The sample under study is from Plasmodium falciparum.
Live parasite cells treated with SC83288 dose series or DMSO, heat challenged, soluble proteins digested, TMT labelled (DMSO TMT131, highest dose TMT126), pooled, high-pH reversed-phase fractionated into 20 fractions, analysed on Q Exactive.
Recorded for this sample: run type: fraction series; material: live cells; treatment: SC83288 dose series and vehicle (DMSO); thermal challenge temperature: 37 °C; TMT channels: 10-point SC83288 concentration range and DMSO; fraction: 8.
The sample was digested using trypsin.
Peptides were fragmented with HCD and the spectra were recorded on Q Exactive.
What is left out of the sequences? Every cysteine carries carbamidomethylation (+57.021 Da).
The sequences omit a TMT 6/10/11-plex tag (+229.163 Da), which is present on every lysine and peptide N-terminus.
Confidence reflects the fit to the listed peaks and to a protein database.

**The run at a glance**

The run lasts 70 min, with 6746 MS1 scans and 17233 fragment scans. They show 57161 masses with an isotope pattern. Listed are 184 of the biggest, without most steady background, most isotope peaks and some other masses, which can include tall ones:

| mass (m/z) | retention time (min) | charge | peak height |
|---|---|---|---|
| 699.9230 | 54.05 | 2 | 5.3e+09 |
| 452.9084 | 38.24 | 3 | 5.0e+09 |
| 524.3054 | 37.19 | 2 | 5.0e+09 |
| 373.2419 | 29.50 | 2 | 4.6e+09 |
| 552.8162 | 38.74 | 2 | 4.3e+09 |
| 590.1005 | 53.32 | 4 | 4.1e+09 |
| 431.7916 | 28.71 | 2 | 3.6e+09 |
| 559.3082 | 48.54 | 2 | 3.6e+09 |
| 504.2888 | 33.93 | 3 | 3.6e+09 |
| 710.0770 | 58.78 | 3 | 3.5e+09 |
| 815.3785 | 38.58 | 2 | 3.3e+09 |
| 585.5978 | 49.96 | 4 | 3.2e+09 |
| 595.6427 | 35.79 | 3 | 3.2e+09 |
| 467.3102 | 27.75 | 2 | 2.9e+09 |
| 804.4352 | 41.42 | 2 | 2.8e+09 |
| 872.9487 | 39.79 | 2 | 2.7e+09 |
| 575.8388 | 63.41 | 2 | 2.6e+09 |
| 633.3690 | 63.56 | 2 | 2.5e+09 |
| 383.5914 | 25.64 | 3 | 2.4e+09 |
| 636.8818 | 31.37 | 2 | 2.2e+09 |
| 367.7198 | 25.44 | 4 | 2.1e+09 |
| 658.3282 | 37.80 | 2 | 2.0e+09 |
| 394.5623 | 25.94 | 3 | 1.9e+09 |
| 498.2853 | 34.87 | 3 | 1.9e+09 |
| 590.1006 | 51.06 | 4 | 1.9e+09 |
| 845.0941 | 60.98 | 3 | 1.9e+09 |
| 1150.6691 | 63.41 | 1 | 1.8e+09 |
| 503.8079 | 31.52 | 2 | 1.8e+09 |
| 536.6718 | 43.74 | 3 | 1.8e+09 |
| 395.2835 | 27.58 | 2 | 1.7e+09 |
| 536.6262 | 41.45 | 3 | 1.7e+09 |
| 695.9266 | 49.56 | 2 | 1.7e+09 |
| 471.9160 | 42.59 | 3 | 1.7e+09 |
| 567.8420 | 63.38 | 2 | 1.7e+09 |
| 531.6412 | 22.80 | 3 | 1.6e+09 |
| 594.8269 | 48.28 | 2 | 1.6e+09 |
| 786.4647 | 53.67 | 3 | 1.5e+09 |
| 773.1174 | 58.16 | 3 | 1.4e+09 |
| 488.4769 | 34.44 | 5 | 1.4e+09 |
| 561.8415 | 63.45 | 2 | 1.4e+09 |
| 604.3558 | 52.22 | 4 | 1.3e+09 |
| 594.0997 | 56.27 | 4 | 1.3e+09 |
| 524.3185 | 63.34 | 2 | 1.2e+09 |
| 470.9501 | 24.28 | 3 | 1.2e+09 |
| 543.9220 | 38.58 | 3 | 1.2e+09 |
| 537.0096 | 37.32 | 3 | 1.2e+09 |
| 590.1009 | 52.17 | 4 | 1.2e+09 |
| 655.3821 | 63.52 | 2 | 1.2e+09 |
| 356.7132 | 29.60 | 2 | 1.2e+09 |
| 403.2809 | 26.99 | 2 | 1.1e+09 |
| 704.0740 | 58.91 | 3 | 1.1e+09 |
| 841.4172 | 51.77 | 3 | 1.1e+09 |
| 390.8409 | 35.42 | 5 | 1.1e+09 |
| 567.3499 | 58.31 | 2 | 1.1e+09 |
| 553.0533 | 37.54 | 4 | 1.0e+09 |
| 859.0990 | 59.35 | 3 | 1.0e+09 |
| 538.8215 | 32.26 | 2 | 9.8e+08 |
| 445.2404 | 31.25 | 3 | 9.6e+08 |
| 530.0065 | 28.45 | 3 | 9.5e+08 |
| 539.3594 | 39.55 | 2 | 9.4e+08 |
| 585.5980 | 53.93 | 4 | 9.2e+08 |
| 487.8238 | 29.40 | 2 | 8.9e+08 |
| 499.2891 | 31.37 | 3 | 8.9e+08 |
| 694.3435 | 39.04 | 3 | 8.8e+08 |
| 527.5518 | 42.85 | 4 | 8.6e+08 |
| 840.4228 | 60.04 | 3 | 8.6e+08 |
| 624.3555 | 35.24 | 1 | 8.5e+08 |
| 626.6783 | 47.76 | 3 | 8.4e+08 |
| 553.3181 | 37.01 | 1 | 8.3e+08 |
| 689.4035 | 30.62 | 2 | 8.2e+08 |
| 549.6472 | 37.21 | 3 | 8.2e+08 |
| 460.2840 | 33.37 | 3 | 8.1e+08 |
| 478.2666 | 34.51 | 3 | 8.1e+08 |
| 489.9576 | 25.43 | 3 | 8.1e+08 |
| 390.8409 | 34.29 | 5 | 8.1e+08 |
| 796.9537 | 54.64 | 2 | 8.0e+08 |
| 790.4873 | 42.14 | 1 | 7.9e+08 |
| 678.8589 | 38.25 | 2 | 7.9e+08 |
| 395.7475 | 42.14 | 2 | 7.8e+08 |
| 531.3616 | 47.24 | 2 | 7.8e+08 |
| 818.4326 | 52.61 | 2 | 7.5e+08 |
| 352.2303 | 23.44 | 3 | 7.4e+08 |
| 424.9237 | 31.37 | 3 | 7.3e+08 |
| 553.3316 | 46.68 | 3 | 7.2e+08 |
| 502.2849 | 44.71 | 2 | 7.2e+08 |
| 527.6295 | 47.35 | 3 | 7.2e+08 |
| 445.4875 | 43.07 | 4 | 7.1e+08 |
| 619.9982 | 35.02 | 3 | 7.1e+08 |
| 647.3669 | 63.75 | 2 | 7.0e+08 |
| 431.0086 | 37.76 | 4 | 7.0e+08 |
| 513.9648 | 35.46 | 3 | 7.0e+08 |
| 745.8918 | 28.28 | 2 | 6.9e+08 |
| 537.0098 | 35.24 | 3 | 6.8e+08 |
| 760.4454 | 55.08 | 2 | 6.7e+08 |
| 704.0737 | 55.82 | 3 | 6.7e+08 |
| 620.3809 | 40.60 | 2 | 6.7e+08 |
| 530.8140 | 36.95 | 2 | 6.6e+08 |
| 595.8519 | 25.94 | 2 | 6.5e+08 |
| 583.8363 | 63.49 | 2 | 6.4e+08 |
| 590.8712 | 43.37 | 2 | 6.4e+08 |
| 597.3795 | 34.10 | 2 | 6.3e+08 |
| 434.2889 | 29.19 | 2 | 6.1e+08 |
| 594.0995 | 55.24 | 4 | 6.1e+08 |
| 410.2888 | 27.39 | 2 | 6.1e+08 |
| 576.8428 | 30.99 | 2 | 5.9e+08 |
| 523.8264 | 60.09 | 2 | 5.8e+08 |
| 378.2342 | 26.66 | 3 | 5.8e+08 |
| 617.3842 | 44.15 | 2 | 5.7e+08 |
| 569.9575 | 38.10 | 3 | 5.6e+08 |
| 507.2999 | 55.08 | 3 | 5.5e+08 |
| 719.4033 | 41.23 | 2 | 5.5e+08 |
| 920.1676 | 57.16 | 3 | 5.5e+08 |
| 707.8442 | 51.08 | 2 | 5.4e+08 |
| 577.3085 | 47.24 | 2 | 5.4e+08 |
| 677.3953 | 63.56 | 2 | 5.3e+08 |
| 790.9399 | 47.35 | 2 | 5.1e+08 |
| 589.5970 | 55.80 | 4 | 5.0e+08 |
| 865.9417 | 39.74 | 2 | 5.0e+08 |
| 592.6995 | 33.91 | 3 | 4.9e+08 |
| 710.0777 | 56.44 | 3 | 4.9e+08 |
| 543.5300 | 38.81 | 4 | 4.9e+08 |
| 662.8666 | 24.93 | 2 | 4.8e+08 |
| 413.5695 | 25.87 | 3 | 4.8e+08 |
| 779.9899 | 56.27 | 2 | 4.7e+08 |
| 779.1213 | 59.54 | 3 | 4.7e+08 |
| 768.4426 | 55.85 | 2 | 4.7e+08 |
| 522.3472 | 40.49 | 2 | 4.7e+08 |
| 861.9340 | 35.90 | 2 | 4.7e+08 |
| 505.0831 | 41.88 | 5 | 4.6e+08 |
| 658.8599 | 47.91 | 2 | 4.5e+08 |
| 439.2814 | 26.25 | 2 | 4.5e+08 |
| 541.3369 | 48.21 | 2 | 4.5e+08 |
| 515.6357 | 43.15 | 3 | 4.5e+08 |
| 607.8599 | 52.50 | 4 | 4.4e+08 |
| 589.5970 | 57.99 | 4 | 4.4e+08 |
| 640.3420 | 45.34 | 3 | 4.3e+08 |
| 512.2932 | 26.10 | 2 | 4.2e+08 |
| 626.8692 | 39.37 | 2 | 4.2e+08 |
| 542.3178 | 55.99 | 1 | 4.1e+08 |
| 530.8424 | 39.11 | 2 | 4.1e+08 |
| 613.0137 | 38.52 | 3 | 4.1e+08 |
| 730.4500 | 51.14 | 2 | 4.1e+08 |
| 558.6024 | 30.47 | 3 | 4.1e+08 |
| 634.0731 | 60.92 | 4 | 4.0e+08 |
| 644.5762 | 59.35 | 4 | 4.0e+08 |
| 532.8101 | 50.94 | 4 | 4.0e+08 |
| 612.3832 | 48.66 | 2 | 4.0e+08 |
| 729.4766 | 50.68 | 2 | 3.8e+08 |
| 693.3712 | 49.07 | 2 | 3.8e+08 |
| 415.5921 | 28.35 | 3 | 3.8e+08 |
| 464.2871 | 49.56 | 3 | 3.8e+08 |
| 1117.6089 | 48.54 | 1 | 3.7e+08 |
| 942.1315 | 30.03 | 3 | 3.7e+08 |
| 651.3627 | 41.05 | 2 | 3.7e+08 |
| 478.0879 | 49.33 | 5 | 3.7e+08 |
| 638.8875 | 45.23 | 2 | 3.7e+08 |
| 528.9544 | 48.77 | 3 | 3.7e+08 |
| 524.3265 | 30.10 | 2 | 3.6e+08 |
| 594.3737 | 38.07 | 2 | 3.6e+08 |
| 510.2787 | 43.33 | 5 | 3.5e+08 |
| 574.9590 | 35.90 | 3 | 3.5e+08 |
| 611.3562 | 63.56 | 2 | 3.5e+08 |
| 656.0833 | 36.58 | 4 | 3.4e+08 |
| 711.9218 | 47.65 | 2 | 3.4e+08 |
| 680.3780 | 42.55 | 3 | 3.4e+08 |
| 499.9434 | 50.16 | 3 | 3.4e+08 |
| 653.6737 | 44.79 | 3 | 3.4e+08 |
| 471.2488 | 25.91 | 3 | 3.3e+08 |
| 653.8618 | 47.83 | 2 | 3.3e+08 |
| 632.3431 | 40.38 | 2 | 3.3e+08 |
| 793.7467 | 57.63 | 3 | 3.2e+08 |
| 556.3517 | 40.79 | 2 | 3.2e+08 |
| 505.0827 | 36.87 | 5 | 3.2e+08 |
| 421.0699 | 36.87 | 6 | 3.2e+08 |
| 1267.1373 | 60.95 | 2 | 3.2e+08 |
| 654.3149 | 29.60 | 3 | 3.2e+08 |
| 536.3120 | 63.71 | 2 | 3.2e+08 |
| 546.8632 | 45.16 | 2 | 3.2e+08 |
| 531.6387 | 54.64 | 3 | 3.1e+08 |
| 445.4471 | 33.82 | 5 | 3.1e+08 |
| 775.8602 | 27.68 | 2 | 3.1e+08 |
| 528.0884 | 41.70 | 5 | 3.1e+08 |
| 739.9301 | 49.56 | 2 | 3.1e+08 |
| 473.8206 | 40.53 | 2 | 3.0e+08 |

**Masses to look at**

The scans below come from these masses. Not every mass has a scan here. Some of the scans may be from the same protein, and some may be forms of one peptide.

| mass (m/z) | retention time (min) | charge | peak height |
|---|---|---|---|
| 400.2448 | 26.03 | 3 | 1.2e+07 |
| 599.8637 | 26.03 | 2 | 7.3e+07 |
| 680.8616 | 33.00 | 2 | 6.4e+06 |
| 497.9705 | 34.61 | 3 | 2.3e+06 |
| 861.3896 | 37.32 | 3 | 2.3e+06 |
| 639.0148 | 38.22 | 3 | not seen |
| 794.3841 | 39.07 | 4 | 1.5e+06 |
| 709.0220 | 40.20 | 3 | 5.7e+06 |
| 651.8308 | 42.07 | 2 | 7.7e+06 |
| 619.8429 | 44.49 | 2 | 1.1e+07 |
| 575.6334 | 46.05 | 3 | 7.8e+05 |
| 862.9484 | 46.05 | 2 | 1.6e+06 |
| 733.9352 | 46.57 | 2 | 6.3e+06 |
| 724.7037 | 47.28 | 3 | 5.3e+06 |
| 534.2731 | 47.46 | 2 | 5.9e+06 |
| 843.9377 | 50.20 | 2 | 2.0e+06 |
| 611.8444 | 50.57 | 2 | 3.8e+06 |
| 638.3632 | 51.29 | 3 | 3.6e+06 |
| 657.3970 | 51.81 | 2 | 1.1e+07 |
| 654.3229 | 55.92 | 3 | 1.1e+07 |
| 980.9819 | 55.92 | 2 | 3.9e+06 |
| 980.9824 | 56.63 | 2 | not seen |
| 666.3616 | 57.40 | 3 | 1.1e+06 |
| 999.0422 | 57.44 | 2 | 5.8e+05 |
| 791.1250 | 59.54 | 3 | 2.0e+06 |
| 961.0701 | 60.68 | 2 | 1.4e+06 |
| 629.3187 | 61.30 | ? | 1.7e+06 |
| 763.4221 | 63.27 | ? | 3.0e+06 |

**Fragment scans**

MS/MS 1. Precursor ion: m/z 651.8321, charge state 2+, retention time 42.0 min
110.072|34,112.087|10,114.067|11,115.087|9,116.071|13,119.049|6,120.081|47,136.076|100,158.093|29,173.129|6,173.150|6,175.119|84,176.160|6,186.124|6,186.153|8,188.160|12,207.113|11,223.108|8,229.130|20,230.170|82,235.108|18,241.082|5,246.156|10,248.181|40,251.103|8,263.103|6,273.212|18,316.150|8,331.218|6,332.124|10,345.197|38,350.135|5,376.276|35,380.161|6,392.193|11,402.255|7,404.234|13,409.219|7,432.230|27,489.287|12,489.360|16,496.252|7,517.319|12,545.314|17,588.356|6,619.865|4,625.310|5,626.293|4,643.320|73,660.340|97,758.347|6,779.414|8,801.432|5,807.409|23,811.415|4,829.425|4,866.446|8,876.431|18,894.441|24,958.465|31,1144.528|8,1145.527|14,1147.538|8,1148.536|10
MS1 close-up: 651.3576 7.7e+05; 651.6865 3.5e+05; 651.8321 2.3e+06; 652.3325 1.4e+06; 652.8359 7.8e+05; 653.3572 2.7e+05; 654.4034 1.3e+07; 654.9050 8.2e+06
Likeliest peptide: N[Deamidated]SIDFSYAR
Confidence: 99%
Source protein: Aminopeptidase N (M1AAP, O96935)
Matched peaks:
imm. R-NH3: 112.087
imm. F: 120.081
imm. Y: 136.076
y1-NH3: 158.093
y1: 175.119
int(FS-CO): 207.113
int(SY-CO): 223.108
y2-NH3: 229.130
intact tag: 230.170
int(FS): 235.108
y2: 246.156
int(SY): 251.103
int(DF): 263.103
int(SID): 316.150
int(DFS-H2O): 332.124
b1: 345.197
int(DFS): 350.135
y3-NH3: 392.193
a2: 404.234
y3: 409.219
b2: 432.230
y4: 496.252
a3: 517.319
b3: 545.314
y5-H2O: 625.310
y5-NH3: 626.293
y5: 643.320
b4: 660.340
y6: 758.347
a5: 779.414
b5: 807.409
a6: 866.446
b6-H2O: 876.431
b6: 894.441
y8: 958.465

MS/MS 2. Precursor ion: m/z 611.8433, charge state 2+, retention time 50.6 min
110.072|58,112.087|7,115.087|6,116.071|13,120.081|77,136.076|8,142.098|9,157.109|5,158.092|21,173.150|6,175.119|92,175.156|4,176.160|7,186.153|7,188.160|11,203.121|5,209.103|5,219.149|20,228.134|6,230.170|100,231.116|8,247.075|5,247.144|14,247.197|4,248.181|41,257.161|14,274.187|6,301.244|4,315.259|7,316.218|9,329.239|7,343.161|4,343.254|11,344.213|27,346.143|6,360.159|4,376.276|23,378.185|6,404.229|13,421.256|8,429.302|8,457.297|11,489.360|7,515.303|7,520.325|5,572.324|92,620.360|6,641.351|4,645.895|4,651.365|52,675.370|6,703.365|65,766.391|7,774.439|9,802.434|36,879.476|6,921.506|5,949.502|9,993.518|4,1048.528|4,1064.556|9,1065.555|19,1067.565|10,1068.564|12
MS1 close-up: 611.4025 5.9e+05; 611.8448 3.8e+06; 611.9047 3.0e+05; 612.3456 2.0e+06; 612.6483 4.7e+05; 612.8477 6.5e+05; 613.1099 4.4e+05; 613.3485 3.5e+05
Likeliest peptide: NLDMVFVR
Confidence: 99%
Source protein: U6 snRNA-associated Sm-like protein LSm3, putative (PF3D7_0819900, C0H4W2)
Matched peaks:
imm. R-NH3: 112.087
imm. F: 120.081
y1-H2O: 157.109
y1-NH3: 158.092
y1: 175.119
int(MV-CO): 203.121
int(VF-CO): 219.149
intact tag: 230.170
int(MV): 231.116
int(DM): 247.075
int(VF): 247.144
y2-NH3: 257.161
y2: 274.187
a1: 316.218
b1: 344.213
int(DMV): 346.143
int(LDM): 360.159
int(MVF): 378.185
y3-NH3: 404.229
y3: 421.256
a2: 429.302
b2: 457.297
y4: 520.325
b3: 572.324
y5: 651.365
a4: 675.370
b4: 703.365
y6: 766.391
a5: 774.439
b5: 802.434
y7: 879.476
a6: 921.506
b6: 949.502

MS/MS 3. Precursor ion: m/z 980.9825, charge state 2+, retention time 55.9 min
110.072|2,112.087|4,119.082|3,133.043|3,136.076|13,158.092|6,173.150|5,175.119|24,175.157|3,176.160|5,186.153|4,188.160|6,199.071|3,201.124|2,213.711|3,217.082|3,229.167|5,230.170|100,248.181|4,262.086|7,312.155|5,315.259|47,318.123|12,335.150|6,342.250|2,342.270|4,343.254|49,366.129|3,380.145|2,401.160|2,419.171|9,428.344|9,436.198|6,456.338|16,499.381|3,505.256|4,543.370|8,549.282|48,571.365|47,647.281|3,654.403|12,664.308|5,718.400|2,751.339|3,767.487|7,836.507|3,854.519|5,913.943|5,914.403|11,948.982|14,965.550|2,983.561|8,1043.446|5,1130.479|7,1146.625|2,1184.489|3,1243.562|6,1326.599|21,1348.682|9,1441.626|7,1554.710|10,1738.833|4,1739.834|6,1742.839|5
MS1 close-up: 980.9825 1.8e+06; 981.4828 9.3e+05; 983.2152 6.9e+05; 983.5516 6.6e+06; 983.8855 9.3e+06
Likeliest peptide: IIDM[Oxidation]LSEYSDITCR
Confidence: 99%
Source protein: Adenylosuccinate synthetase (Adss, Q9U8D3)
Matched peaks:
imm. R-NH3: 112.087
imm. C(cam): 133.043
imm. Y: 136.076
y1-NH3: 158.092
y1: 175.119
int(SE-H2O): 199.071
int(LS): 201.124
int(SE): 217.082
intact tag: 230.170
int(TC): 262.086
a1: 315.259
y2-NH3: 318.123
y2: 335.150
b1: 343.254
int(YSD): 366.129
int(SEY): 380.145
y3-NH3: 419.171
a2: 428.344
y3: 436.198
b2: 456.338
a3: 543.370
y4: 549.282
b3: 571.365
y5-NH3: 647.281
b4-CH4SO: 654.403
y5: 664.308
b4: 718.400
y6: 751.339
b5-CH4SO: 767.487
b6-CH4SO: 854.519
y7: 914.403
precursor-CH4SO 2+: 948.982
b7-CH4SO: 983.561
y8: 1043.446
y9: 1130.479
b8-CH4SO: 1146.625
y10: 1243.562
y11-CH4SO: 1326.599
b10-CH4SO: 1348.682
y12-CH4SO: 1441.626
y13-CH4SO: 1554.710

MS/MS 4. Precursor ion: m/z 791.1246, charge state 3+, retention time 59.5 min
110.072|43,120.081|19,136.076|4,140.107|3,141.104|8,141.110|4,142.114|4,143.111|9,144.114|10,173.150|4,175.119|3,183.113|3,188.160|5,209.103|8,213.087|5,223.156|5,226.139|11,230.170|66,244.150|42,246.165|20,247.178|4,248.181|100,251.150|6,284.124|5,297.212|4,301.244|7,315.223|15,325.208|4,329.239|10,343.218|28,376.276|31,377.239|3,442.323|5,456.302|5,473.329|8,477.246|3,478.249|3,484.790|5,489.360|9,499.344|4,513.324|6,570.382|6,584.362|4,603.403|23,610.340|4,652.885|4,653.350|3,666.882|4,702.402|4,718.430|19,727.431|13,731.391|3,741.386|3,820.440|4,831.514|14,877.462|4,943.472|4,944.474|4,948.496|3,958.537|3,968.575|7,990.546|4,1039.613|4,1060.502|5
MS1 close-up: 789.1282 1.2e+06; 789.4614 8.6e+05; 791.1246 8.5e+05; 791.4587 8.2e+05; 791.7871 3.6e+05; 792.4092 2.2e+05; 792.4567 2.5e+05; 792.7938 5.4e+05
Likeliest peptide: ILFDIHQIIDSIQETK
Confidence: 30%
Source protein: Adenylosuccinate synthetase (Adss, Q9U8D3), if the peptide is right
Matched peaks:
imm. H: 110.072
imm. F: 120.081
intact tag: 230.170
y1: 376.276
b6 2+: 484.790
b3: 603.403
y10 2+: 702.402
b4: 718.430
b5: 831.514
b6: 968.575

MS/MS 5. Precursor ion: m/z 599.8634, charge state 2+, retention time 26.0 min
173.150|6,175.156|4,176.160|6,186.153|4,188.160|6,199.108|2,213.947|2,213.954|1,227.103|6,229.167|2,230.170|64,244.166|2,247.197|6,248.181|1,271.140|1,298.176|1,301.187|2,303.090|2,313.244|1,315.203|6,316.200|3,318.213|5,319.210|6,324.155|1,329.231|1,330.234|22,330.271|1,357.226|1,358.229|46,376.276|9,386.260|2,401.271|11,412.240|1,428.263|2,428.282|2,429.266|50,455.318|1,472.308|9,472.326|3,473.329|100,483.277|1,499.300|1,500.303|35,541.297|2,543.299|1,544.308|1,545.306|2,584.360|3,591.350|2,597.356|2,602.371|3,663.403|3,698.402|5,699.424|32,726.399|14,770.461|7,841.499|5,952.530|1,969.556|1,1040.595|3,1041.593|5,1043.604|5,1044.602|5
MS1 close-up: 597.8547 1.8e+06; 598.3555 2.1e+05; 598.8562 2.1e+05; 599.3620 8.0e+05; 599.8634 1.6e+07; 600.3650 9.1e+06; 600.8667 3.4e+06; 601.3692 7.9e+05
Likeliest peptide: QAAPEPK
Confidence: 99%
Source protein: Parasitophorous vacuolar protein 3, putative (PF3D7_1336700, Q8IDW5)
Matched peaks:
int(PE-CO): 199.108
int(PE): 227.103
intact tag: 230.170
int(PEP): 324.155
a1: 330.234
b1: 358.229
y1: 376.276
a2: 401.271
b2-NH3: 412.240
b2: 429.266
y2-H2O: 455.318
a3: 472.308
y2: 473.329
b3-NH3: 483.277
b3: 500.303
y3-H2O: 584.360
precursor-NH3 2+: 591.350
b4: 597.356
y3: 602.371
a5: 698.402
y4: 699.424
b5: 726.399
y5: 770.461
y6: 841.499

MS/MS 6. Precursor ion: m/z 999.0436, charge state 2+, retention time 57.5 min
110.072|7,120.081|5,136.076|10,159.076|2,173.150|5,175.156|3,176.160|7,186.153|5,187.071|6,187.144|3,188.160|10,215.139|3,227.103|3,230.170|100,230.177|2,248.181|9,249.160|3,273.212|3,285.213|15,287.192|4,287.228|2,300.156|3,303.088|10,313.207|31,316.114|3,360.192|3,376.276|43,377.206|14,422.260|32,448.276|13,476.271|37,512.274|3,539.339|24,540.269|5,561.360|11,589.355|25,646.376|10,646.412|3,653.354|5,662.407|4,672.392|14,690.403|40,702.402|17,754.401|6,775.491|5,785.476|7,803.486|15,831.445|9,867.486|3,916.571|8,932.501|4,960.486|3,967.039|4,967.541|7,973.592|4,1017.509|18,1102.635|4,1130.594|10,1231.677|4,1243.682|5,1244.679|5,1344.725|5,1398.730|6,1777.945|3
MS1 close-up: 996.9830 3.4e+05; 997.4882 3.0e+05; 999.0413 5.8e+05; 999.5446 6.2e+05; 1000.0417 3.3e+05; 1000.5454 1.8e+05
Likeliest peptide: M[Oxidation]YLTILGEEYYK
Confidence: 99%
Source protein: Aminopeptidase N (M1AAP, O96935)
Matched peaks:
imm. Y: 136.076
intact tag: 230.170
int(LGE): 300.156
int(GEE): 316.114
y1: 376.276
b1: 377.206
b2-CH4SO: 476.271
a2: 512.274
y2: 539.339
b2: 540.269
b3-CH4SO: 589.355
b3: 653.354
b4-CH4SO: 690.403
y3: 702.402
b4: 754.401
b5-CH4SO: 803.486
y4: 831.445
b5: 867.486
b6-CH4SO: 916.571
y5: 960.486
precursor-CH4SO 2+: 967.039
precursor-CH4SO 2+ 13C: 967.541
b7-CH4SO: 973.592
y6: 1017.509
b8-CH4SO: 1102.635
y7: 1130.594
b9-CH4SO: 1231.677
y8: 1243.682
y8 13C: 1244.679
y9: 1344.725

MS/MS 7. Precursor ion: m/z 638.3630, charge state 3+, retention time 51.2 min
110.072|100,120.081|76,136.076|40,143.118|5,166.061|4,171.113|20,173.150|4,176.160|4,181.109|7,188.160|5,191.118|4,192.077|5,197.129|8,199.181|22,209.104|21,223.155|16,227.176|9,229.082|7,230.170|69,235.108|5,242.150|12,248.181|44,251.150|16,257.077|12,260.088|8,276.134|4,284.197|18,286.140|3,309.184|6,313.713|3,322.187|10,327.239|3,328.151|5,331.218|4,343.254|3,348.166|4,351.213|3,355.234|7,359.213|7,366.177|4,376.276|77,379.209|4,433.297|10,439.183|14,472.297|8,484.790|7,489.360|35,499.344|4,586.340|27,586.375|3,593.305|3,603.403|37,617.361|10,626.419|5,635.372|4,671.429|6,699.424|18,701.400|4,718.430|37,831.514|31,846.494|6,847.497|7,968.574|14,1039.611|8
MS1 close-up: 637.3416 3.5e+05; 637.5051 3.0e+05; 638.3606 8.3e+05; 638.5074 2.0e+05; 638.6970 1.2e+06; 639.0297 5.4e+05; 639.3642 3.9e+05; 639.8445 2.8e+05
Likeliest peptide: ELNLFYNYHIK isolated at M+1
Confidence: 50%
Lower-ranked matches: ELNLFYNYHLK isolated at M+1 (prob. 50%)
Mass alone cannot separate the I and L versions.
Source protein: Adenylosuccinate synthetase (Adss, Q9U8D3)
Matched peaks, assuming the first:
imm. H: 110.072
imm. F: 120.081
imm. Y: 136.076
int(HI-CO): 223.155
intact tag: 230.170
int(HI): 251.150
y3 2+: 313.713
a1: 331.218
b1: 359.213
y1: 376.276
b2: 472.297
y2: 489.360
b3: 586.340
y3: 626.419
a4: 671.429
b4: 699.424
b5: 846.494
b5 13C: 847.497

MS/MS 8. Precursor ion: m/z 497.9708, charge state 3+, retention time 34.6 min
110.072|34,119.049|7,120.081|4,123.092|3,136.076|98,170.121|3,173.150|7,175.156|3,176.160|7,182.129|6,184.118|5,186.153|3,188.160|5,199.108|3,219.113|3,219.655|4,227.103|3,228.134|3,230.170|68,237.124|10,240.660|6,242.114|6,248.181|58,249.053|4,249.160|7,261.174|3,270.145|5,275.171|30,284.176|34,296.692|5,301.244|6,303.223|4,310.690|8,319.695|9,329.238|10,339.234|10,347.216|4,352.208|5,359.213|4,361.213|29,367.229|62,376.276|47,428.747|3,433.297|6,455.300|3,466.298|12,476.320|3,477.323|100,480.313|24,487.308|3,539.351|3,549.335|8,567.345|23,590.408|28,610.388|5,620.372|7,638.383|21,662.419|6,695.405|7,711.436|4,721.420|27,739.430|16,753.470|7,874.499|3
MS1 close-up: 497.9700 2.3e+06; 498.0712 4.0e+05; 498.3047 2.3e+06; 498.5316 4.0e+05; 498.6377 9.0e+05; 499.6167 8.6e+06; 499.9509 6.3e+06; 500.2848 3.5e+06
Likeliest peptide: HLSATYITK
Confidence: 99%
Source protein: Aminopeptidase N (M1AAP, O96935)
Matched peaks:
imm. H: 110.072
imm. Y: 136.076
b1 2+: 184.118
intact tag: 230.170
b2 2+: 240.660
b3-H2O 2+: 275.171
b3 2+: 284.176
b4-H2O 2+: 310.690
b4 2+: 319.695
a1: 339.234
b5-H2O 2+: 361.213
b1: 367.229
y1: 376.276
y2: 477.323
b2: 480.313
a3: 539.351
b3-H2O: 549.335
b3: 567.345
y3: 590.408
a4: 610.388
b4-H2O: 620.372
b4: 638.383
a5: 711.436
b5-H2O: 721.420
b5: 739.430
y4: 753.470

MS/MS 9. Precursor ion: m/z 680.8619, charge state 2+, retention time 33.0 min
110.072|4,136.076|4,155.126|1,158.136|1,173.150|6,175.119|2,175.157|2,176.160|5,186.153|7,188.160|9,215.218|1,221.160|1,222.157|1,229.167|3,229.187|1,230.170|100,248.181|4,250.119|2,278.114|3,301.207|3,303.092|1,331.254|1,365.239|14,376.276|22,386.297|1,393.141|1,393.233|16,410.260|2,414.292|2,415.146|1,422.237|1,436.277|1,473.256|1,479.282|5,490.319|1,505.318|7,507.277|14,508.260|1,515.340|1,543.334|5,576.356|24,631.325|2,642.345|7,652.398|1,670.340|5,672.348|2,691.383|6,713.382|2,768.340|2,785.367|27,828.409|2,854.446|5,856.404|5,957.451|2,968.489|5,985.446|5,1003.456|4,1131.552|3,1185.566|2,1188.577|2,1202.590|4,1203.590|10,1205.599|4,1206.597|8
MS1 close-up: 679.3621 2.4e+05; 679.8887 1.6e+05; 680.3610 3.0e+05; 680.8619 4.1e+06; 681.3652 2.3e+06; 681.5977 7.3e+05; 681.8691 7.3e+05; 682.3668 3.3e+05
Likeliest peptide: YNYDAEK
Confidence: 99%
Source protein: Aminopeptidase N (M1AAP, O96935)
Matched peaks:
imm. Y: 136.076
intact tag: 230.170
int(NY-CO): 250.119
int(NY): 278.114
a1: 365.239
y1: 376.276
int(NYD): 393.141
b1: 393.233
a2: 479.282
y2: 505.318
b2: 507.277
y3: 576.356
a3: 642.345
b3: 670.340
precursor-NH3 2+: 672.348
y4: 691.383
b4-NH3: 768.340
b4: 785.367
a5: 828.409
y5: 854.446
b5: 856.404
a6: 957.451
y6: 968.489
b6: 985.446

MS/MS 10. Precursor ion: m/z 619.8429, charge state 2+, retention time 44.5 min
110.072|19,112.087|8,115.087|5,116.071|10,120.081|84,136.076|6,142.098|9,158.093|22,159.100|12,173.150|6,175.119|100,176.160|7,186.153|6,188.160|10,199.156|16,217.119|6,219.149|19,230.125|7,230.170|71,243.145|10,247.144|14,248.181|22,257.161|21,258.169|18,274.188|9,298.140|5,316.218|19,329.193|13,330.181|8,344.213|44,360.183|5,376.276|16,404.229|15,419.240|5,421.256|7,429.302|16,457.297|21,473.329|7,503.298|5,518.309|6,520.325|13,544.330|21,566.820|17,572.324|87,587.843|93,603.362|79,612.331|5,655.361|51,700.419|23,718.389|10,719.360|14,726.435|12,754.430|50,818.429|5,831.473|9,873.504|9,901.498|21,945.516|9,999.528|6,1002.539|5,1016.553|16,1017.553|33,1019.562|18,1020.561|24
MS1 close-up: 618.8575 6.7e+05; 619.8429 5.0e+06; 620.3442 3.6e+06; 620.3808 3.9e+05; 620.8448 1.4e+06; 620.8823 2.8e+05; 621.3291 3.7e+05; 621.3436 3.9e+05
Relative to scan 2, this peptide measures about 16.00 Da heavier. The peaks in common include that scan's b1, b2, b3, y1, y2, y3 and y4. Moved by the same mass: scan 2's b4 to 719.360, b5 to 818.429.
Likeliest peptide: NLDM[Oxidation]VFVR
Confidence: 99%
Source protein: U6 snRNA-associated Sm-like protein LSm3, putative (PF3D7_0819900, C0H4W2)
Matched peaks:
imm. R-NH3: 112.087
imm. F: 120.081
y1-NH3: 158.093
y1: 175.119
intact tag: 230.170
y2-NH3: 257.161
y2: 274.188
a1: 316.218
b1: 344.213
y3-NH3: 404.229
y3: 421.256
a2: 429.302
b2: 457.297
y4-NH3: 503.298
y4: 520.325
a3: 544.330
b3: 572.324
precursor-CH4SO 2+: 587.843
y5-CH4SO: 603.362
b4-CH4SO: 655.361
y6-CH4SO: 718.389
b4: 719.360
b5-CH4SO: 754.430
b5: 818.429
y7-CH4SO: 831.473
b6-CH4SO: 901.498

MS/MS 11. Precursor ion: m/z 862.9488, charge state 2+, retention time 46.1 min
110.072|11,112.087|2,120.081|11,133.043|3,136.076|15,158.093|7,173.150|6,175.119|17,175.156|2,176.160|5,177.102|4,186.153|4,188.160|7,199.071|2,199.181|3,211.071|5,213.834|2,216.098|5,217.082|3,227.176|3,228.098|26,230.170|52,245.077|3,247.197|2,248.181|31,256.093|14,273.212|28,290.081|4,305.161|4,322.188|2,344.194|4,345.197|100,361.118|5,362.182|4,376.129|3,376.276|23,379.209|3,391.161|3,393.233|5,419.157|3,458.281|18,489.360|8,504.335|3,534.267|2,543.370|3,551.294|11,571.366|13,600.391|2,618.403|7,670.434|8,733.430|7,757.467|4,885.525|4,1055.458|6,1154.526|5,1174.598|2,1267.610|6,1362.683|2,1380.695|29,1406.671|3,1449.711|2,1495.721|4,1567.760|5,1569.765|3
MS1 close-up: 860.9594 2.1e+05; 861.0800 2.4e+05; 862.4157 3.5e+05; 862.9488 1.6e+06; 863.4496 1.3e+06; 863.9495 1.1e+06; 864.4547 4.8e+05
Likeliest peptide: N[Deamidated]IIVSQCEATGFR
Confidence: 99%
Source protein: Aminopeptidase N (M1AAP, O96935)
Matched peaks:
imm. R-NH3: 112.087
imm. F: 120.081
imm. C(cam): 133.043
y1-NH3: 158.093
y1: 175.119
int(II-CO): 199.181
int(SQ): 216.098
int(II): 227.176
intact tag: 230.170
int(CE): 290.081
y2-NH3: 305.161
y2: 322.188
b1: 345.197
int(CEA): 361.118
y3-NH3: 362.182
int(SQC): 376.129
y3: 379.209
b2: 458.281
y5-NH3: 534.267
a3: 543.370
y5: 551.294
b3: 571.366
b4: 670.434
b5: 757.467
b6: 885.525
y9: 1055.458
y10: 1154.526
b8: 1174.598
y11: 1267.610
y12-H2O: 1362.683
y12: 1380.695

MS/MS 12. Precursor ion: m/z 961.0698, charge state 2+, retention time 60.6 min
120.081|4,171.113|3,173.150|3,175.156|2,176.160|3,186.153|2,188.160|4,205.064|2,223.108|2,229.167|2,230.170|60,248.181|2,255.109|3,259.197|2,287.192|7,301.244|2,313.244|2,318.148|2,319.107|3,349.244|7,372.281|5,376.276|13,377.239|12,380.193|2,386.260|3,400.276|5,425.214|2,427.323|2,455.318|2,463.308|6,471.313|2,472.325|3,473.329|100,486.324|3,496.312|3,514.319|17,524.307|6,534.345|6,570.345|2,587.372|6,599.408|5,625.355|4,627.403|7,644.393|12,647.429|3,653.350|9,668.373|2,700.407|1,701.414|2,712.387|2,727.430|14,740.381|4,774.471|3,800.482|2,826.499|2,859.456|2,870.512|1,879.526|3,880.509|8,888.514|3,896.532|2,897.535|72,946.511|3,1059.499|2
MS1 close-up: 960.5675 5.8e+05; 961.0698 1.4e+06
Likeliest peptide: GLNIFNANSLLASK isolated at M+1
Confidence: 98%
Source protein: Aminopeptidase N (M1AAP, O96935)
Matched peaks:
imm. F: 120.081
intact tag: 230.170
a1: 259.197
b1: 287.192
a2: 372.281
y1: 376.276
b2: 400.276
y2: 463.308
a3: 486.324
b3-H2O: 496.312
b3: 514.319
y3: 534.345
a4: 599.408
b4: 627.403
y4: 647.429
b5: 774.471
b6-H2O: 870.512
b6: 888.514

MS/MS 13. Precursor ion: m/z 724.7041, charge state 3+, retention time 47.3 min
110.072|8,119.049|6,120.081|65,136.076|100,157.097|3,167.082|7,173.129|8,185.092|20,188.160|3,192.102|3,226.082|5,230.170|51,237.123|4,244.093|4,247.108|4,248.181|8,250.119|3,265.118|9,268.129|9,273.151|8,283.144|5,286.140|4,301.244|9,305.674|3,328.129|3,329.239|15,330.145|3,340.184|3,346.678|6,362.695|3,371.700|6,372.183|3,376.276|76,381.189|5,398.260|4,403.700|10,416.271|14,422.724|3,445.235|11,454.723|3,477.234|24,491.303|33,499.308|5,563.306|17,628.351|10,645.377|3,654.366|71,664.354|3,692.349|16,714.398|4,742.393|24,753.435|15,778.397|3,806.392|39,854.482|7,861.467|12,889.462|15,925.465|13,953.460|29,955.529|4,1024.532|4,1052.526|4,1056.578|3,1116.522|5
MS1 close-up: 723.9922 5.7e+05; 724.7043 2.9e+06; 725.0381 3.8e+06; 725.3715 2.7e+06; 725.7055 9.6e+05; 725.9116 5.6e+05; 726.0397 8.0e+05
Likeliest peptide: VSM[Oxidation]ENFYTTTVYDK
Confidence: 99%
Source protein: Aminopeptidase N (M1AAP, O96935)
Matched peaks:
imm. F: 120.081
imm. Y: 136.076
int(EN-H2O): 226.082
intact tag: 230.170
int(YT-CO): 237.123
int(EN): 244.093
int(YT-H2O): 247.108
int(YT): 265.118
a1: 301.244
b1: 329.239
y1: 376.276
b2-H2O: 398.260
b2: 416.271
y2: 491.303
b3-CH4SO: 499.308
b3: 563.306
b4-CH4SO: 628.351
y3: 654.366
a4: 664.354
b4: 692.349
b5-CH4SO: 742.393
y4: 753.435
a5: 778.397
b5: 806.392
y5: 854.482
b6-CH4SO: 889.462
a6: 925.465
b6: 953.460
y6: 955.529
b7-CH4SO: 1052.526
y7: 1056.578
b7: 1116.522

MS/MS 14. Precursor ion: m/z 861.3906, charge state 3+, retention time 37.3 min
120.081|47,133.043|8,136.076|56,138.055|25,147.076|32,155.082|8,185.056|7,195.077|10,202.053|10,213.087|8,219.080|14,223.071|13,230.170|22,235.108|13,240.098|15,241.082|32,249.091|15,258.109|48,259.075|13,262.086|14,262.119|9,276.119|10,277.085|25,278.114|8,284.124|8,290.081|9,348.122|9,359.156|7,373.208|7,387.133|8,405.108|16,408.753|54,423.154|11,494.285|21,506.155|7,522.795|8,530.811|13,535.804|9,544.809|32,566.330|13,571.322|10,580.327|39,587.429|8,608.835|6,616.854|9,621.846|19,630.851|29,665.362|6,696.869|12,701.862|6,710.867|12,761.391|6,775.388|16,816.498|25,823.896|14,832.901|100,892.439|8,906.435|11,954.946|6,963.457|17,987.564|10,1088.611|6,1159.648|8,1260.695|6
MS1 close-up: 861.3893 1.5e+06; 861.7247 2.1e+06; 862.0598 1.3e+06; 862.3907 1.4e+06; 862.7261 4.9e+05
Likeliest peptide: KNDGNTATCEDFNYAM[Oxidation]EQ
Confidence: 99%
Source protein: Aminopeptidase N (M1AAP, O96935)
Matched peaks:
imm. F: 120.081
imm. C(cam): 133.043
imm. Y: 136.076
y1: 147.076
int(AM[Oxidation]): 219.080
intact tag: 230.170
int(YA): 235.108
int(M[Oxidation]E-CO): 249.091
y2-H2O: 258.109
int(M[Oxidation]E-H2O): 259.075
int(TC): 262.086
int(FN): 262.119
y2: 276.119
int(M[Oxidation]E): 277.085
int(NY): 278.114
int(CE): 290.081
int(AM[Oxidation]E): 348.122
y3-CH4SO: 359.156
int(CED): 405.108
b3 2+: 408.753
y3: 423.154
b5 2+: 494.285
int(TCED): 506.155
b6-H2O 2+: 535.804
b6 2+: 544.809
b7-H2O 2+: 571.322
b7 2+: 580.327
b1: 587.429
b8-H2O 2+: 621.846
b8 2+: 630.851
b9-H2O 2+: 701.862
b9 2+: 710.867
b10 2+: 775.388
b3: 816.498
b11-H2O 2+: 823.896
b11 2+: 832.901
b12 2+: 906.435
b13-NH3 2+: 954.946
b13 2+: 963.457
b5: 987.564
b6: 1088.611
b7: 1159.648
b8: 1260.695

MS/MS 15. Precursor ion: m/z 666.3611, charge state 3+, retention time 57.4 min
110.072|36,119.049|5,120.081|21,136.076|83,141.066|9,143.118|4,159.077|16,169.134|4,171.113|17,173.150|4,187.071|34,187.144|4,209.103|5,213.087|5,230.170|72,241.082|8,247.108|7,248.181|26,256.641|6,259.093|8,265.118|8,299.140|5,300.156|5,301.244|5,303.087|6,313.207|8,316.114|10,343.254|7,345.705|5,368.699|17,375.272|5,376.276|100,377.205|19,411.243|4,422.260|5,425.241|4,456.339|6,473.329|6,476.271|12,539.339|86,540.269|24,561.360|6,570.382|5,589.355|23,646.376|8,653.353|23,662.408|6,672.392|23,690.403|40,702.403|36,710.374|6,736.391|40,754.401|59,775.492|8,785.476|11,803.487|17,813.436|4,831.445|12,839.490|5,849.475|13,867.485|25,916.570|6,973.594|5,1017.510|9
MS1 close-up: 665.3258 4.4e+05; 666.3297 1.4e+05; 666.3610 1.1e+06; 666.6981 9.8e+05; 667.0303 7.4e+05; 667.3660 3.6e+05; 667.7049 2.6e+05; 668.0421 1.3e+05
Same neutral mass as scan 6, in a different charge state and at about the same time. Shared peaks include scan 6's b3, b4, b5, y1, y2, y3, y4 and y6.
Likeliest peptide: M[Oxidation]YLTILGEEYYK
Confidence: 99%
Source protein: Aminopeptidase N (M1AAP, O96935)
Matched peaks:
imm. Y: 136.076
int(LG-CO): 143.118
int(GE-CO): 159.077
int(LG): 171.113
int(GE): 187.071
intact tag: 230.170
int(EE-H2O): 241.082
int(EE): 259.093
int(LGE): 300.156
int(GEE): 316.114
y1: 376.276
b1: 377.205
b2-CH4SO: 476.271
y2: 539.339
b2: 540.269
b3-CH4SO: 589.355
b3: 653.353
b4-CH4SO: 690.403
y3: 702.403
b4-H2O: 736.391
b4: 754.401
b5-CH4SO: 803.487
y4-H2O: 813.436
y4: 831.445
a5: 839.490
b5-H2O: 849.475
b5: 867.485
b6-CH4SO: 916.570
b7-CH4SO: 973.594
y6: 1017.510

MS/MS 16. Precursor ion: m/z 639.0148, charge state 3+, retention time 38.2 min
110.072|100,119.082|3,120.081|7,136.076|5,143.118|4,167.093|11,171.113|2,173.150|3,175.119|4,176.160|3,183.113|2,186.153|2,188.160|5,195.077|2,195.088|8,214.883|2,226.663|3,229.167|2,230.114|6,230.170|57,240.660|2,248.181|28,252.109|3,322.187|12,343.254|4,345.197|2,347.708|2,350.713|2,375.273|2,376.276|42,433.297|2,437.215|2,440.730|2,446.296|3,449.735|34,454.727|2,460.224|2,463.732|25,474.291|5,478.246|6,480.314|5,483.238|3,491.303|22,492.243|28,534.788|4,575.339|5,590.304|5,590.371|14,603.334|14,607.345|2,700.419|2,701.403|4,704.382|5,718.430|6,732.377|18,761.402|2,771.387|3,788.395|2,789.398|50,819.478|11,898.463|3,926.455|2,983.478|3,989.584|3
Likeliest peptide: PFEEGHGITQVDK
Confidence: 99%
Source protein: Aminopeptidase N (M1AAP, O96935)
Matched peaks:
imm. H: 110.072
imm. F: 120.081
int(GI-CO): 143.118
int(GH-CO): 167.093
int(GI): 171.113
int(GH): 195.088
int(TQ): 230.114
intact tag: 230.170
int(GHG): 252.109
y4-H2O 2+: 350.713
y1: 376.276
a2: 446.296
b6-H2O 2+: 454.727
b6 2+: 463.732
b2: 474.291
b7-H2O 2+: 483.238
y2: 491.303
b7 2+: 492.243
a3: 575.339
b9-H2O 2+: 590.304
y3: 590.371
b3: 603.334
y4-H2O: 700.419
y4-NH3: 701.403
a4: 704.382
y4: 718.430
b4: 732.377
a5: 761.402
b5-H2O: 771.387
b5: 789.398
y5: 819.478
a6: 898.463
b6: 926.455
b7: 983.478
y7: 989.584

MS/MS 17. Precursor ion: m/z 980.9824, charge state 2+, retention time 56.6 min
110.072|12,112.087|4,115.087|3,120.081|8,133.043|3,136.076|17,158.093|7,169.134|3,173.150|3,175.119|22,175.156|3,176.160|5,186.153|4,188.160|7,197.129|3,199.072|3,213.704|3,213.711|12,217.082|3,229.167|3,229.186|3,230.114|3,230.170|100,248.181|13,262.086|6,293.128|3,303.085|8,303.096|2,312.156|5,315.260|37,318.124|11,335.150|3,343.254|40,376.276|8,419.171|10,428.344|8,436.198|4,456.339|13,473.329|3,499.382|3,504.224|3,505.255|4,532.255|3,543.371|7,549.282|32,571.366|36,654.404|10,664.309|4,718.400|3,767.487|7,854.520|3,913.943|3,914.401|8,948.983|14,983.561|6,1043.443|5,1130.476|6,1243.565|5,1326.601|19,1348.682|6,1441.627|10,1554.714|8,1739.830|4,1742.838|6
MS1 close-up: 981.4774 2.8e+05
Same precursor as scan 3. The peaks in common include that scan's y2, y3, y4, y5, y7, y8, y9 and y10.
Likeliest peptide: IIDM[Oxidation]LSEYSDITCR
Confidence: 99%
Source protein: Adenylosuccinate synthetase (Adss, Q9U8D3)
Matched peaks:
imm. R-NH3: 112.087
imm. C(cam): 133.043
imm. Y: 136.076
y1-NH3: 158.093
y1: 175.119
int(SE-H2O): 199.072
int(SE): 217.082
intact tag: 230.170
int(TC): 262.086
a1: 315.260
y2-NH3: 318.124
y2: 335.150
b1: 343.254
y3-NH3: 419.171
a2: 428.344
y3: 436.198
b2: 456.339
y4-NH3: 532.255
a3: 543.371
y4: 549.282
b3: 571.366
b4-CH4SO: 654.404
y5: 664.309
b4: 718.400
b5-CH4SO: 767.487
b6-CH4SO: 854.520
y7: 914.401
precursor-CH4SO 2+: 948.983
b7-CH4SO: 983.561
y8: 1043.443
y9: 1130.476
y10: 1243.565
y11-CH4SO: 1326.601
b10-CH4SO: 1348.682
y12-CH4SO: 1441.627
y13-CH4SO: 1554.714

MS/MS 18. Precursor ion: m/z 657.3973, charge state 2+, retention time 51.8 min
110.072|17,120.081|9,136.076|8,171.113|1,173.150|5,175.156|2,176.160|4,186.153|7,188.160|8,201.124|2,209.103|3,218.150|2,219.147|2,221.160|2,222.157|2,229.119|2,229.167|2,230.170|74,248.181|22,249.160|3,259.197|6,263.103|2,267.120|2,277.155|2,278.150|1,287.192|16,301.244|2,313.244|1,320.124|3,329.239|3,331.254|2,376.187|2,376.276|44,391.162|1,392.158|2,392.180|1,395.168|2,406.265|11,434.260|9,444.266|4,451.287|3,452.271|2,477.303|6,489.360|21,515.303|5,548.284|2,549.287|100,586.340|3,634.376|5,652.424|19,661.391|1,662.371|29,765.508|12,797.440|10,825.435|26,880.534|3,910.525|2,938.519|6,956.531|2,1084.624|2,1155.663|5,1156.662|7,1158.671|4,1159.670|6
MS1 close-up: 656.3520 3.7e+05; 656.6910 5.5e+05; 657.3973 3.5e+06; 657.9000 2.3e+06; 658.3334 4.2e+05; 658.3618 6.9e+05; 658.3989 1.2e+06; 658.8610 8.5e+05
Likeliest peptide: GFDIYIK
Confidence: 90%
Source protein: Aminopeptidase N (M1AAP, O96935)
Matched peaks:
imm. F: 120.081
imm. Y: 136.076
int(DI-CO): 201.124
int(DI): 229.119
intact tag: 230.170
int(IY-CO): 249.160
a1: 259.197
int(FD): 263.103
int(IY): 277.155
b1: 287.192
int(FDI): 376.187
y1: 376.276
int(DIY): 392.180
a2: 406.265
b2: 434.260
y2: 489.360
b3: 549.287
a4: 634.376
y3: 652.424
b4: 662.371
y4: 765.508
a5: 797.440
b5: 825.435
y5: 880.534
a6: 910.525
b6: 938.519

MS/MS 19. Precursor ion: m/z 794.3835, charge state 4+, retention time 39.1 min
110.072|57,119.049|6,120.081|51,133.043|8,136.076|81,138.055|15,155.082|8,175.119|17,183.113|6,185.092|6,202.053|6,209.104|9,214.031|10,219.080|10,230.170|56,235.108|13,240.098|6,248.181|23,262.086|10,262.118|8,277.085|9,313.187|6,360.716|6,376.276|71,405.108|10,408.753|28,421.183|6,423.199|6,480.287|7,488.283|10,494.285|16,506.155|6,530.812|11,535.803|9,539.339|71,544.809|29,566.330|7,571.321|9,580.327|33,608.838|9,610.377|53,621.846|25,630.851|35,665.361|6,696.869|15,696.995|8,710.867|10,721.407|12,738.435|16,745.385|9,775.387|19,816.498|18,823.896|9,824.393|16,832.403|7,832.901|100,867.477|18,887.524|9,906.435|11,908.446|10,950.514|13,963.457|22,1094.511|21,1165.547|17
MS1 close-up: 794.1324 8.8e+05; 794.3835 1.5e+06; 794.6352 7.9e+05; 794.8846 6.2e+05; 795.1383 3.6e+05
Likeliest peptide: KNDGNTATCEDFNYAM[Oxidation]EQAYK isolated at M+1
Confidence: 99%
Source protein: Aminopeptidase N (M1AAP, O96935)
Matched peaks:
imm. F: 120.081
imm. C(cam): 133.043
imm. Y: 136.076
int(AM[Oxidation]): 219.080
intact tag: 230.170
int(YA): 235.108
int(TC): 262.086
int(FN): 262.118
int(M[Oxidation]E): 277.085
y1: 376.276
int(CED): 405.108
b3 2+: 408.753
b5 2+: 494.285
int(TCED): 506.155
b6-H2O 2+: 535.803
y2: 539.339
b6 2+: 544.809
b7-H2O 2+: 571.321
b7 2+: 580.327
y3: 610.377
b8-H2O 2+: 621.846
b8 2+: 630.851
b9 2+: 710.867
y4-NH3: 721.407
y4: 738.435
b10 2+: 775.387
b3: 816.498
b11-H2O 2+: 823.896
b11-NH3 2+: 824.393
b11 2+: 832.901
y5: 867.477
b12 2+: 906.435
y6-CH4SO: 950.514
b13 2+: 963.457

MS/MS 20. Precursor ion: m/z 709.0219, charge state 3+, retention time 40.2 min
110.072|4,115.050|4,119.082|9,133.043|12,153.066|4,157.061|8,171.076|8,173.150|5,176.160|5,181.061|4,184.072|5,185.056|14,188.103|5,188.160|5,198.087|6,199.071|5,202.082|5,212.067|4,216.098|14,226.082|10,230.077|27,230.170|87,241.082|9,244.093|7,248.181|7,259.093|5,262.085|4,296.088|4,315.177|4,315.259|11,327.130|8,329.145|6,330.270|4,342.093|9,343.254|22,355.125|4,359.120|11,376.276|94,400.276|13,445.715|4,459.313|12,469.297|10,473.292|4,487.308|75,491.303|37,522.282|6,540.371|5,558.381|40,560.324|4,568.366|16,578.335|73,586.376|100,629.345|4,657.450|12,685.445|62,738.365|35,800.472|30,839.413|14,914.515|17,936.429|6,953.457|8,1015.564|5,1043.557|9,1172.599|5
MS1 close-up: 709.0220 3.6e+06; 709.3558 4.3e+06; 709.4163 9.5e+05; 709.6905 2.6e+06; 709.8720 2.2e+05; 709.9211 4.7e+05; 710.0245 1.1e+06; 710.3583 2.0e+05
Likeliest peptide: LGSVVN[Deamidated]NEENTCSDK
Confidence: 95%
Source protein: Aminopeptidase N (M1AAP, O96935)
Matched peaks:
imm. C(cam): 133.043
int(NT-CO): 188.103
int(NT-H2O): 198.087
int(N[Deamidated]N-CO): 202.082
int(NT): 216.098
int(NE-H2O): 226.082
int(N[Deamidated]N): 230.077
intact tag: 230.170
int(EE-H2O): 241.082
int(NE): 244.093
int(EE): 259.093
int(TC): 262.085
a1: 315.259
int(VN[Deamidated]N): 329.145
b1: 343.254
int(N[Deamidated]NE): 359.120
y1: 376.276
b2: 400.276
a3: 459.313
b3-H2O: 469.297
y2-H2O: 473.292
b3: 487.308
y2: 491.303
a4: 558.381
y3-H2O: 560.324
b4-H2O: 568.366
y3: 578.335
b4: 586.376
a5: 657.450
b5: 685.445
y4: 738.365
b6: 800.472
y5: 839.413
b7: 914.515
y6-NH3: 936.429
y6: 953.457
a8: 1015.564
b8: 1043.557
b9: 1172.599

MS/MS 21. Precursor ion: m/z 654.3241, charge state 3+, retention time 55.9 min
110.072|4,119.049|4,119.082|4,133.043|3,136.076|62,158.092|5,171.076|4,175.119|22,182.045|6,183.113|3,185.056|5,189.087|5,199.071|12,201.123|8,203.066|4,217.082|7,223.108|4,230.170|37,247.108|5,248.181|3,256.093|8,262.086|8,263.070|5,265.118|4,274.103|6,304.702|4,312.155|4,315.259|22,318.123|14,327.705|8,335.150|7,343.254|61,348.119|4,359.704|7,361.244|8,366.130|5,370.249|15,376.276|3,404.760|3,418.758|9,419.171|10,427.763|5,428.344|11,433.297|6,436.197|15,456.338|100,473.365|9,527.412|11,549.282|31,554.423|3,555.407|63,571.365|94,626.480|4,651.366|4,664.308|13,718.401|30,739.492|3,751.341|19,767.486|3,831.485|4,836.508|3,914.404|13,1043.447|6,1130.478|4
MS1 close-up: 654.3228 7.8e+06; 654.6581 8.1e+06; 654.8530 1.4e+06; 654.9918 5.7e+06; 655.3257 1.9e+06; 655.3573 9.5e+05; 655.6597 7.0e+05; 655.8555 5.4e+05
Same neutral mass as scan 3, at another charge and at about the same time. Recurring here: scan 3's y2, y3, y4, y5, y6, y7, y8 and y9.
Likeliest peptide: IIDM[Oxidation]LSEYSDITCR
Confidence: 99%
Source protein: Adenylosuccinate synthetase (Adss, Q9U8D3)
Matched peaks:
imm. C(cam): 133.043
imm. Y: 136.076
y1-NH3: 158.092
y1: 175.119
int(LS-H2O): 183.113
int(SD-H2O): 185.056
int(SE-CO): 189.087
int(SE-H2O): 199.071
int(LS): 201.123
int(SD): 203.066
int(SE): 217.082
intact tag: 230.170
int(TC): 262.086
int(DM[Oxidation]): 263.070
a1: 315.259
y2-NH3: 318.123
y2: 335.150
b1: 343.254
int(YSD-H2O): 348.119
int(YSD): 366.130
y3-NH3: 419.171
a2: 428.344
y3: 436.197
b2: 456.338
y4: 549.282
b3: 571.365
y5: 664.308
b4: 718.401
y6: 751.341
b5-CH4SO: 767.486
b5: 831.485
y7: 914.404
y8: 1043.447
y9: 1130.478

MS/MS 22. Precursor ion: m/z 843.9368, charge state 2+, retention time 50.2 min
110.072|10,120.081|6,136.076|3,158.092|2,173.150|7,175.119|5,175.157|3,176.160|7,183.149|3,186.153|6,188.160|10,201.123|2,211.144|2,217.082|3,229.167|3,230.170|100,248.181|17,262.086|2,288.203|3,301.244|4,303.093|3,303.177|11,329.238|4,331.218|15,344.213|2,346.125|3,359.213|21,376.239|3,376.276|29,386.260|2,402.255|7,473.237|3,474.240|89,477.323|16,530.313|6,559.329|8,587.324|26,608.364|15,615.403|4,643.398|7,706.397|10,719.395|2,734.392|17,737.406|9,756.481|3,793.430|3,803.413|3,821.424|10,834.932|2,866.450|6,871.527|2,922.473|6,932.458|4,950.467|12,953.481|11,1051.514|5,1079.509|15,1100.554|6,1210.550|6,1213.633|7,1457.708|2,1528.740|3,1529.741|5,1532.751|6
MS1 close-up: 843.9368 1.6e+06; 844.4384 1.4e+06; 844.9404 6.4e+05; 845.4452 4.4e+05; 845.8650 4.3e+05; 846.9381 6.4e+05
Likeliest peptide: EN[Deamidated]LFSEEMTK
Confidence: 99%
Source protein: Aminopeptidase N (M1AAP, O96935)
Matched peaks:
imm. F: 120.081
int(SE): 217.082
intact tag: 230.170
a1: 331.218
int(SEE): 346.125
b1: 359.213
y1: 376.276
b2: 474.240
y2: 477.323
a3: 559.329
b3: 587.324
y3: 608.364
a4: 706.397
y4-H2O: 719.395
b4: 734.392
y4: 737.406
a5: 793.430
b5-H2O: 803.413
b5: 821.424
precursor-H2O 2+: 834.932
y5: 866.450
a6: 922.473
b6-H2O: 932.458
b6: 950.467
y6: 953.481
a7: 1051.514
b7: 1079.509
y7: 1100.554
b8: 1210.550
y8: 1213.633

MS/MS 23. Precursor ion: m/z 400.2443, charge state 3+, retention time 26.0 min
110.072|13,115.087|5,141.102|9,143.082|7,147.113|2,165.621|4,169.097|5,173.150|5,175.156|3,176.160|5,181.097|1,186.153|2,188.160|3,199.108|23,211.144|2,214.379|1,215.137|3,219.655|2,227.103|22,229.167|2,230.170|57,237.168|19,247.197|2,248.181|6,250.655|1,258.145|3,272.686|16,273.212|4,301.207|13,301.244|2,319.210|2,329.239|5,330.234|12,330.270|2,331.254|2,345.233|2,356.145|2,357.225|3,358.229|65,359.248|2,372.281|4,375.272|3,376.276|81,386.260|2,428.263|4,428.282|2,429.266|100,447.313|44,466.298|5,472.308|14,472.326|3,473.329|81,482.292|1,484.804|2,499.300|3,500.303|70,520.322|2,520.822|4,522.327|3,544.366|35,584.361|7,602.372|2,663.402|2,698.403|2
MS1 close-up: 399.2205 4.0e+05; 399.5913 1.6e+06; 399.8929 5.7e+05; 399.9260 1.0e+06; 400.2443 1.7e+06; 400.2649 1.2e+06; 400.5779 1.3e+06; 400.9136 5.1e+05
The same neutral mass as scan 5, at another charge and at about the same time. The peaks in common include that scan's b1, b2, b3, y1, y2 and y3.
Likeliest peptide: QAAPEPK
Confidence: 99%
Source protein: Parasitophorous vacuolar protein 3, putative (PF3D7_1336700, Q8IDW5)
Matched peaks:
int(AA-CO): 115.087
int(AP-CO): 141.102
int(AA): 143.082
int(AP): 169.097
int(PE-CO): 199.108
int(PE): 227.103
intact tag: 230.170
y2 2+: 237.168
a1: 330.234
b1: 358.229
y1-NH3: 359.248
y1: 376.276
b2: 429.266
a3: 472.308
y2: 473.329
b3-H2O: 482.292
b3: 500.303
y3-H2O: 584.361
y3: 602.372

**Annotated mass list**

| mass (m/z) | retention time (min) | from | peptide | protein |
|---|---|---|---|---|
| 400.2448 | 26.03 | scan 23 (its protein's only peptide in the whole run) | QAAPEPK | Parasitophorous vacuolar protein 3, putative (Q8IDW5) (rests on one peptide) |
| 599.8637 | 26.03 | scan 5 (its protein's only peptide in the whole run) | QAAPEPK | Parasitophorous vacuolar protein 3, putative (Q8IDW5) (rests on one peptide) |
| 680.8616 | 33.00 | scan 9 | YNYDAEK | M1AAP |
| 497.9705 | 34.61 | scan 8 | HLSATYITK | M1AAP |
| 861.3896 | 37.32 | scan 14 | KNDGNTATCEDFNYAM[Oxidation]EQ | M1AAP |
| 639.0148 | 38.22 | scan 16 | PFEEGHGITQVDK | M1AAP |
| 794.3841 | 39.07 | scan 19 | KNDGNTATCEDFNYAM[Oxidation]EQAYK isolated at M+1 | M1AAP |
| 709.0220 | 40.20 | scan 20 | LGSVVN[Deamidated]NEENTCSDK | M1AAP |
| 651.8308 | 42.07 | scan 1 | N[Deamidated]SIDFSYAR | M1AAP |
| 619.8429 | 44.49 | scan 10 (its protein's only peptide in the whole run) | NLDM[Oxidation]VFVR | U6 snRNA-associated Sm-like protein LSm3, putative (C0H4W2) (rests on one peptide) |
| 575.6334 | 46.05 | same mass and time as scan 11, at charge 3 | N[Deamidated]IIVSQCEATGFR | M1AAP |
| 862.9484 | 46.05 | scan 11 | N[Deamidated]IIVSQCEATGFR | M1AAP |
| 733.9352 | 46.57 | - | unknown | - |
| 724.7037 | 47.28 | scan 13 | VSM[Oxidation]ENFYTTTVYDK | M1AAP |
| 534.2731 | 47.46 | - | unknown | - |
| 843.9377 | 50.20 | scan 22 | EN[Deamidated]LFSEEMTK | M1AAP |
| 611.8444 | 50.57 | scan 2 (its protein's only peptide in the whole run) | NLDMVFVR | U6 snRNA-associated Sm-like protein LSm3, putative (C0H4W2) (rests on one peptide) |
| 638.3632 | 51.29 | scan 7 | ELNLFYNYHIK isolated at M+1 (I or L uncertain) | Adss |
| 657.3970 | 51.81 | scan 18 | GFDIYIK | M1AAP |
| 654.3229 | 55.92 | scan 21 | IIDM[Oxidation]LSEYSDITCR | Adss |
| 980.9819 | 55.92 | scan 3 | IIDM[Oxidation]LSEYSDITCR | Adss |
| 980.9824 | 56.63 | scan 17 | IIDM[Oxidation]LSEYSDITCR | Adss |
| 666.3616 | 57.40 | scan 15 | M[Oxidation]YLTILGEEYYK | M1AAP |
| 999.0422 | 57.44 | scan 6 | M[Oxidation]YLTILGEEYYK | M1AAP |
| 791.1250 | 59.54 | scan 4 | ILFDIHQIIDSIQETK (only a guess) | Adss, if the peptide is right |
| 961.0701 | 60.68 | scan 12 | GLNIFNANSLLASK isolated at M+1 | M1AAP |
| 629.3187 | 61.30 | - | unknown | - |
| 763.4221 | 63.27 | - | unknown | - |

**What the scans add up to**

- Scans 1, 6, 8, 9, 11, 12, 13, 14, 15, 16, 18, 19, 20 and 22: 13 peptides of Aminopeptidase N (M1AAP, O96935). These scans cover residues 129-143, 147-159, 312-324, 394-402, 466-479, 481-489, 526-535, 569-582, 589-600, 602-629 and 658-664 of its 1085 residues.
- Scans 3, 7, 17 and 21: 2 peptides of Adenylosuccinate synthetase (Adss, Q9U8D3). These scans cover residues 32-45 and 194-204 of its 442 residues. Scan 4 may belong here too.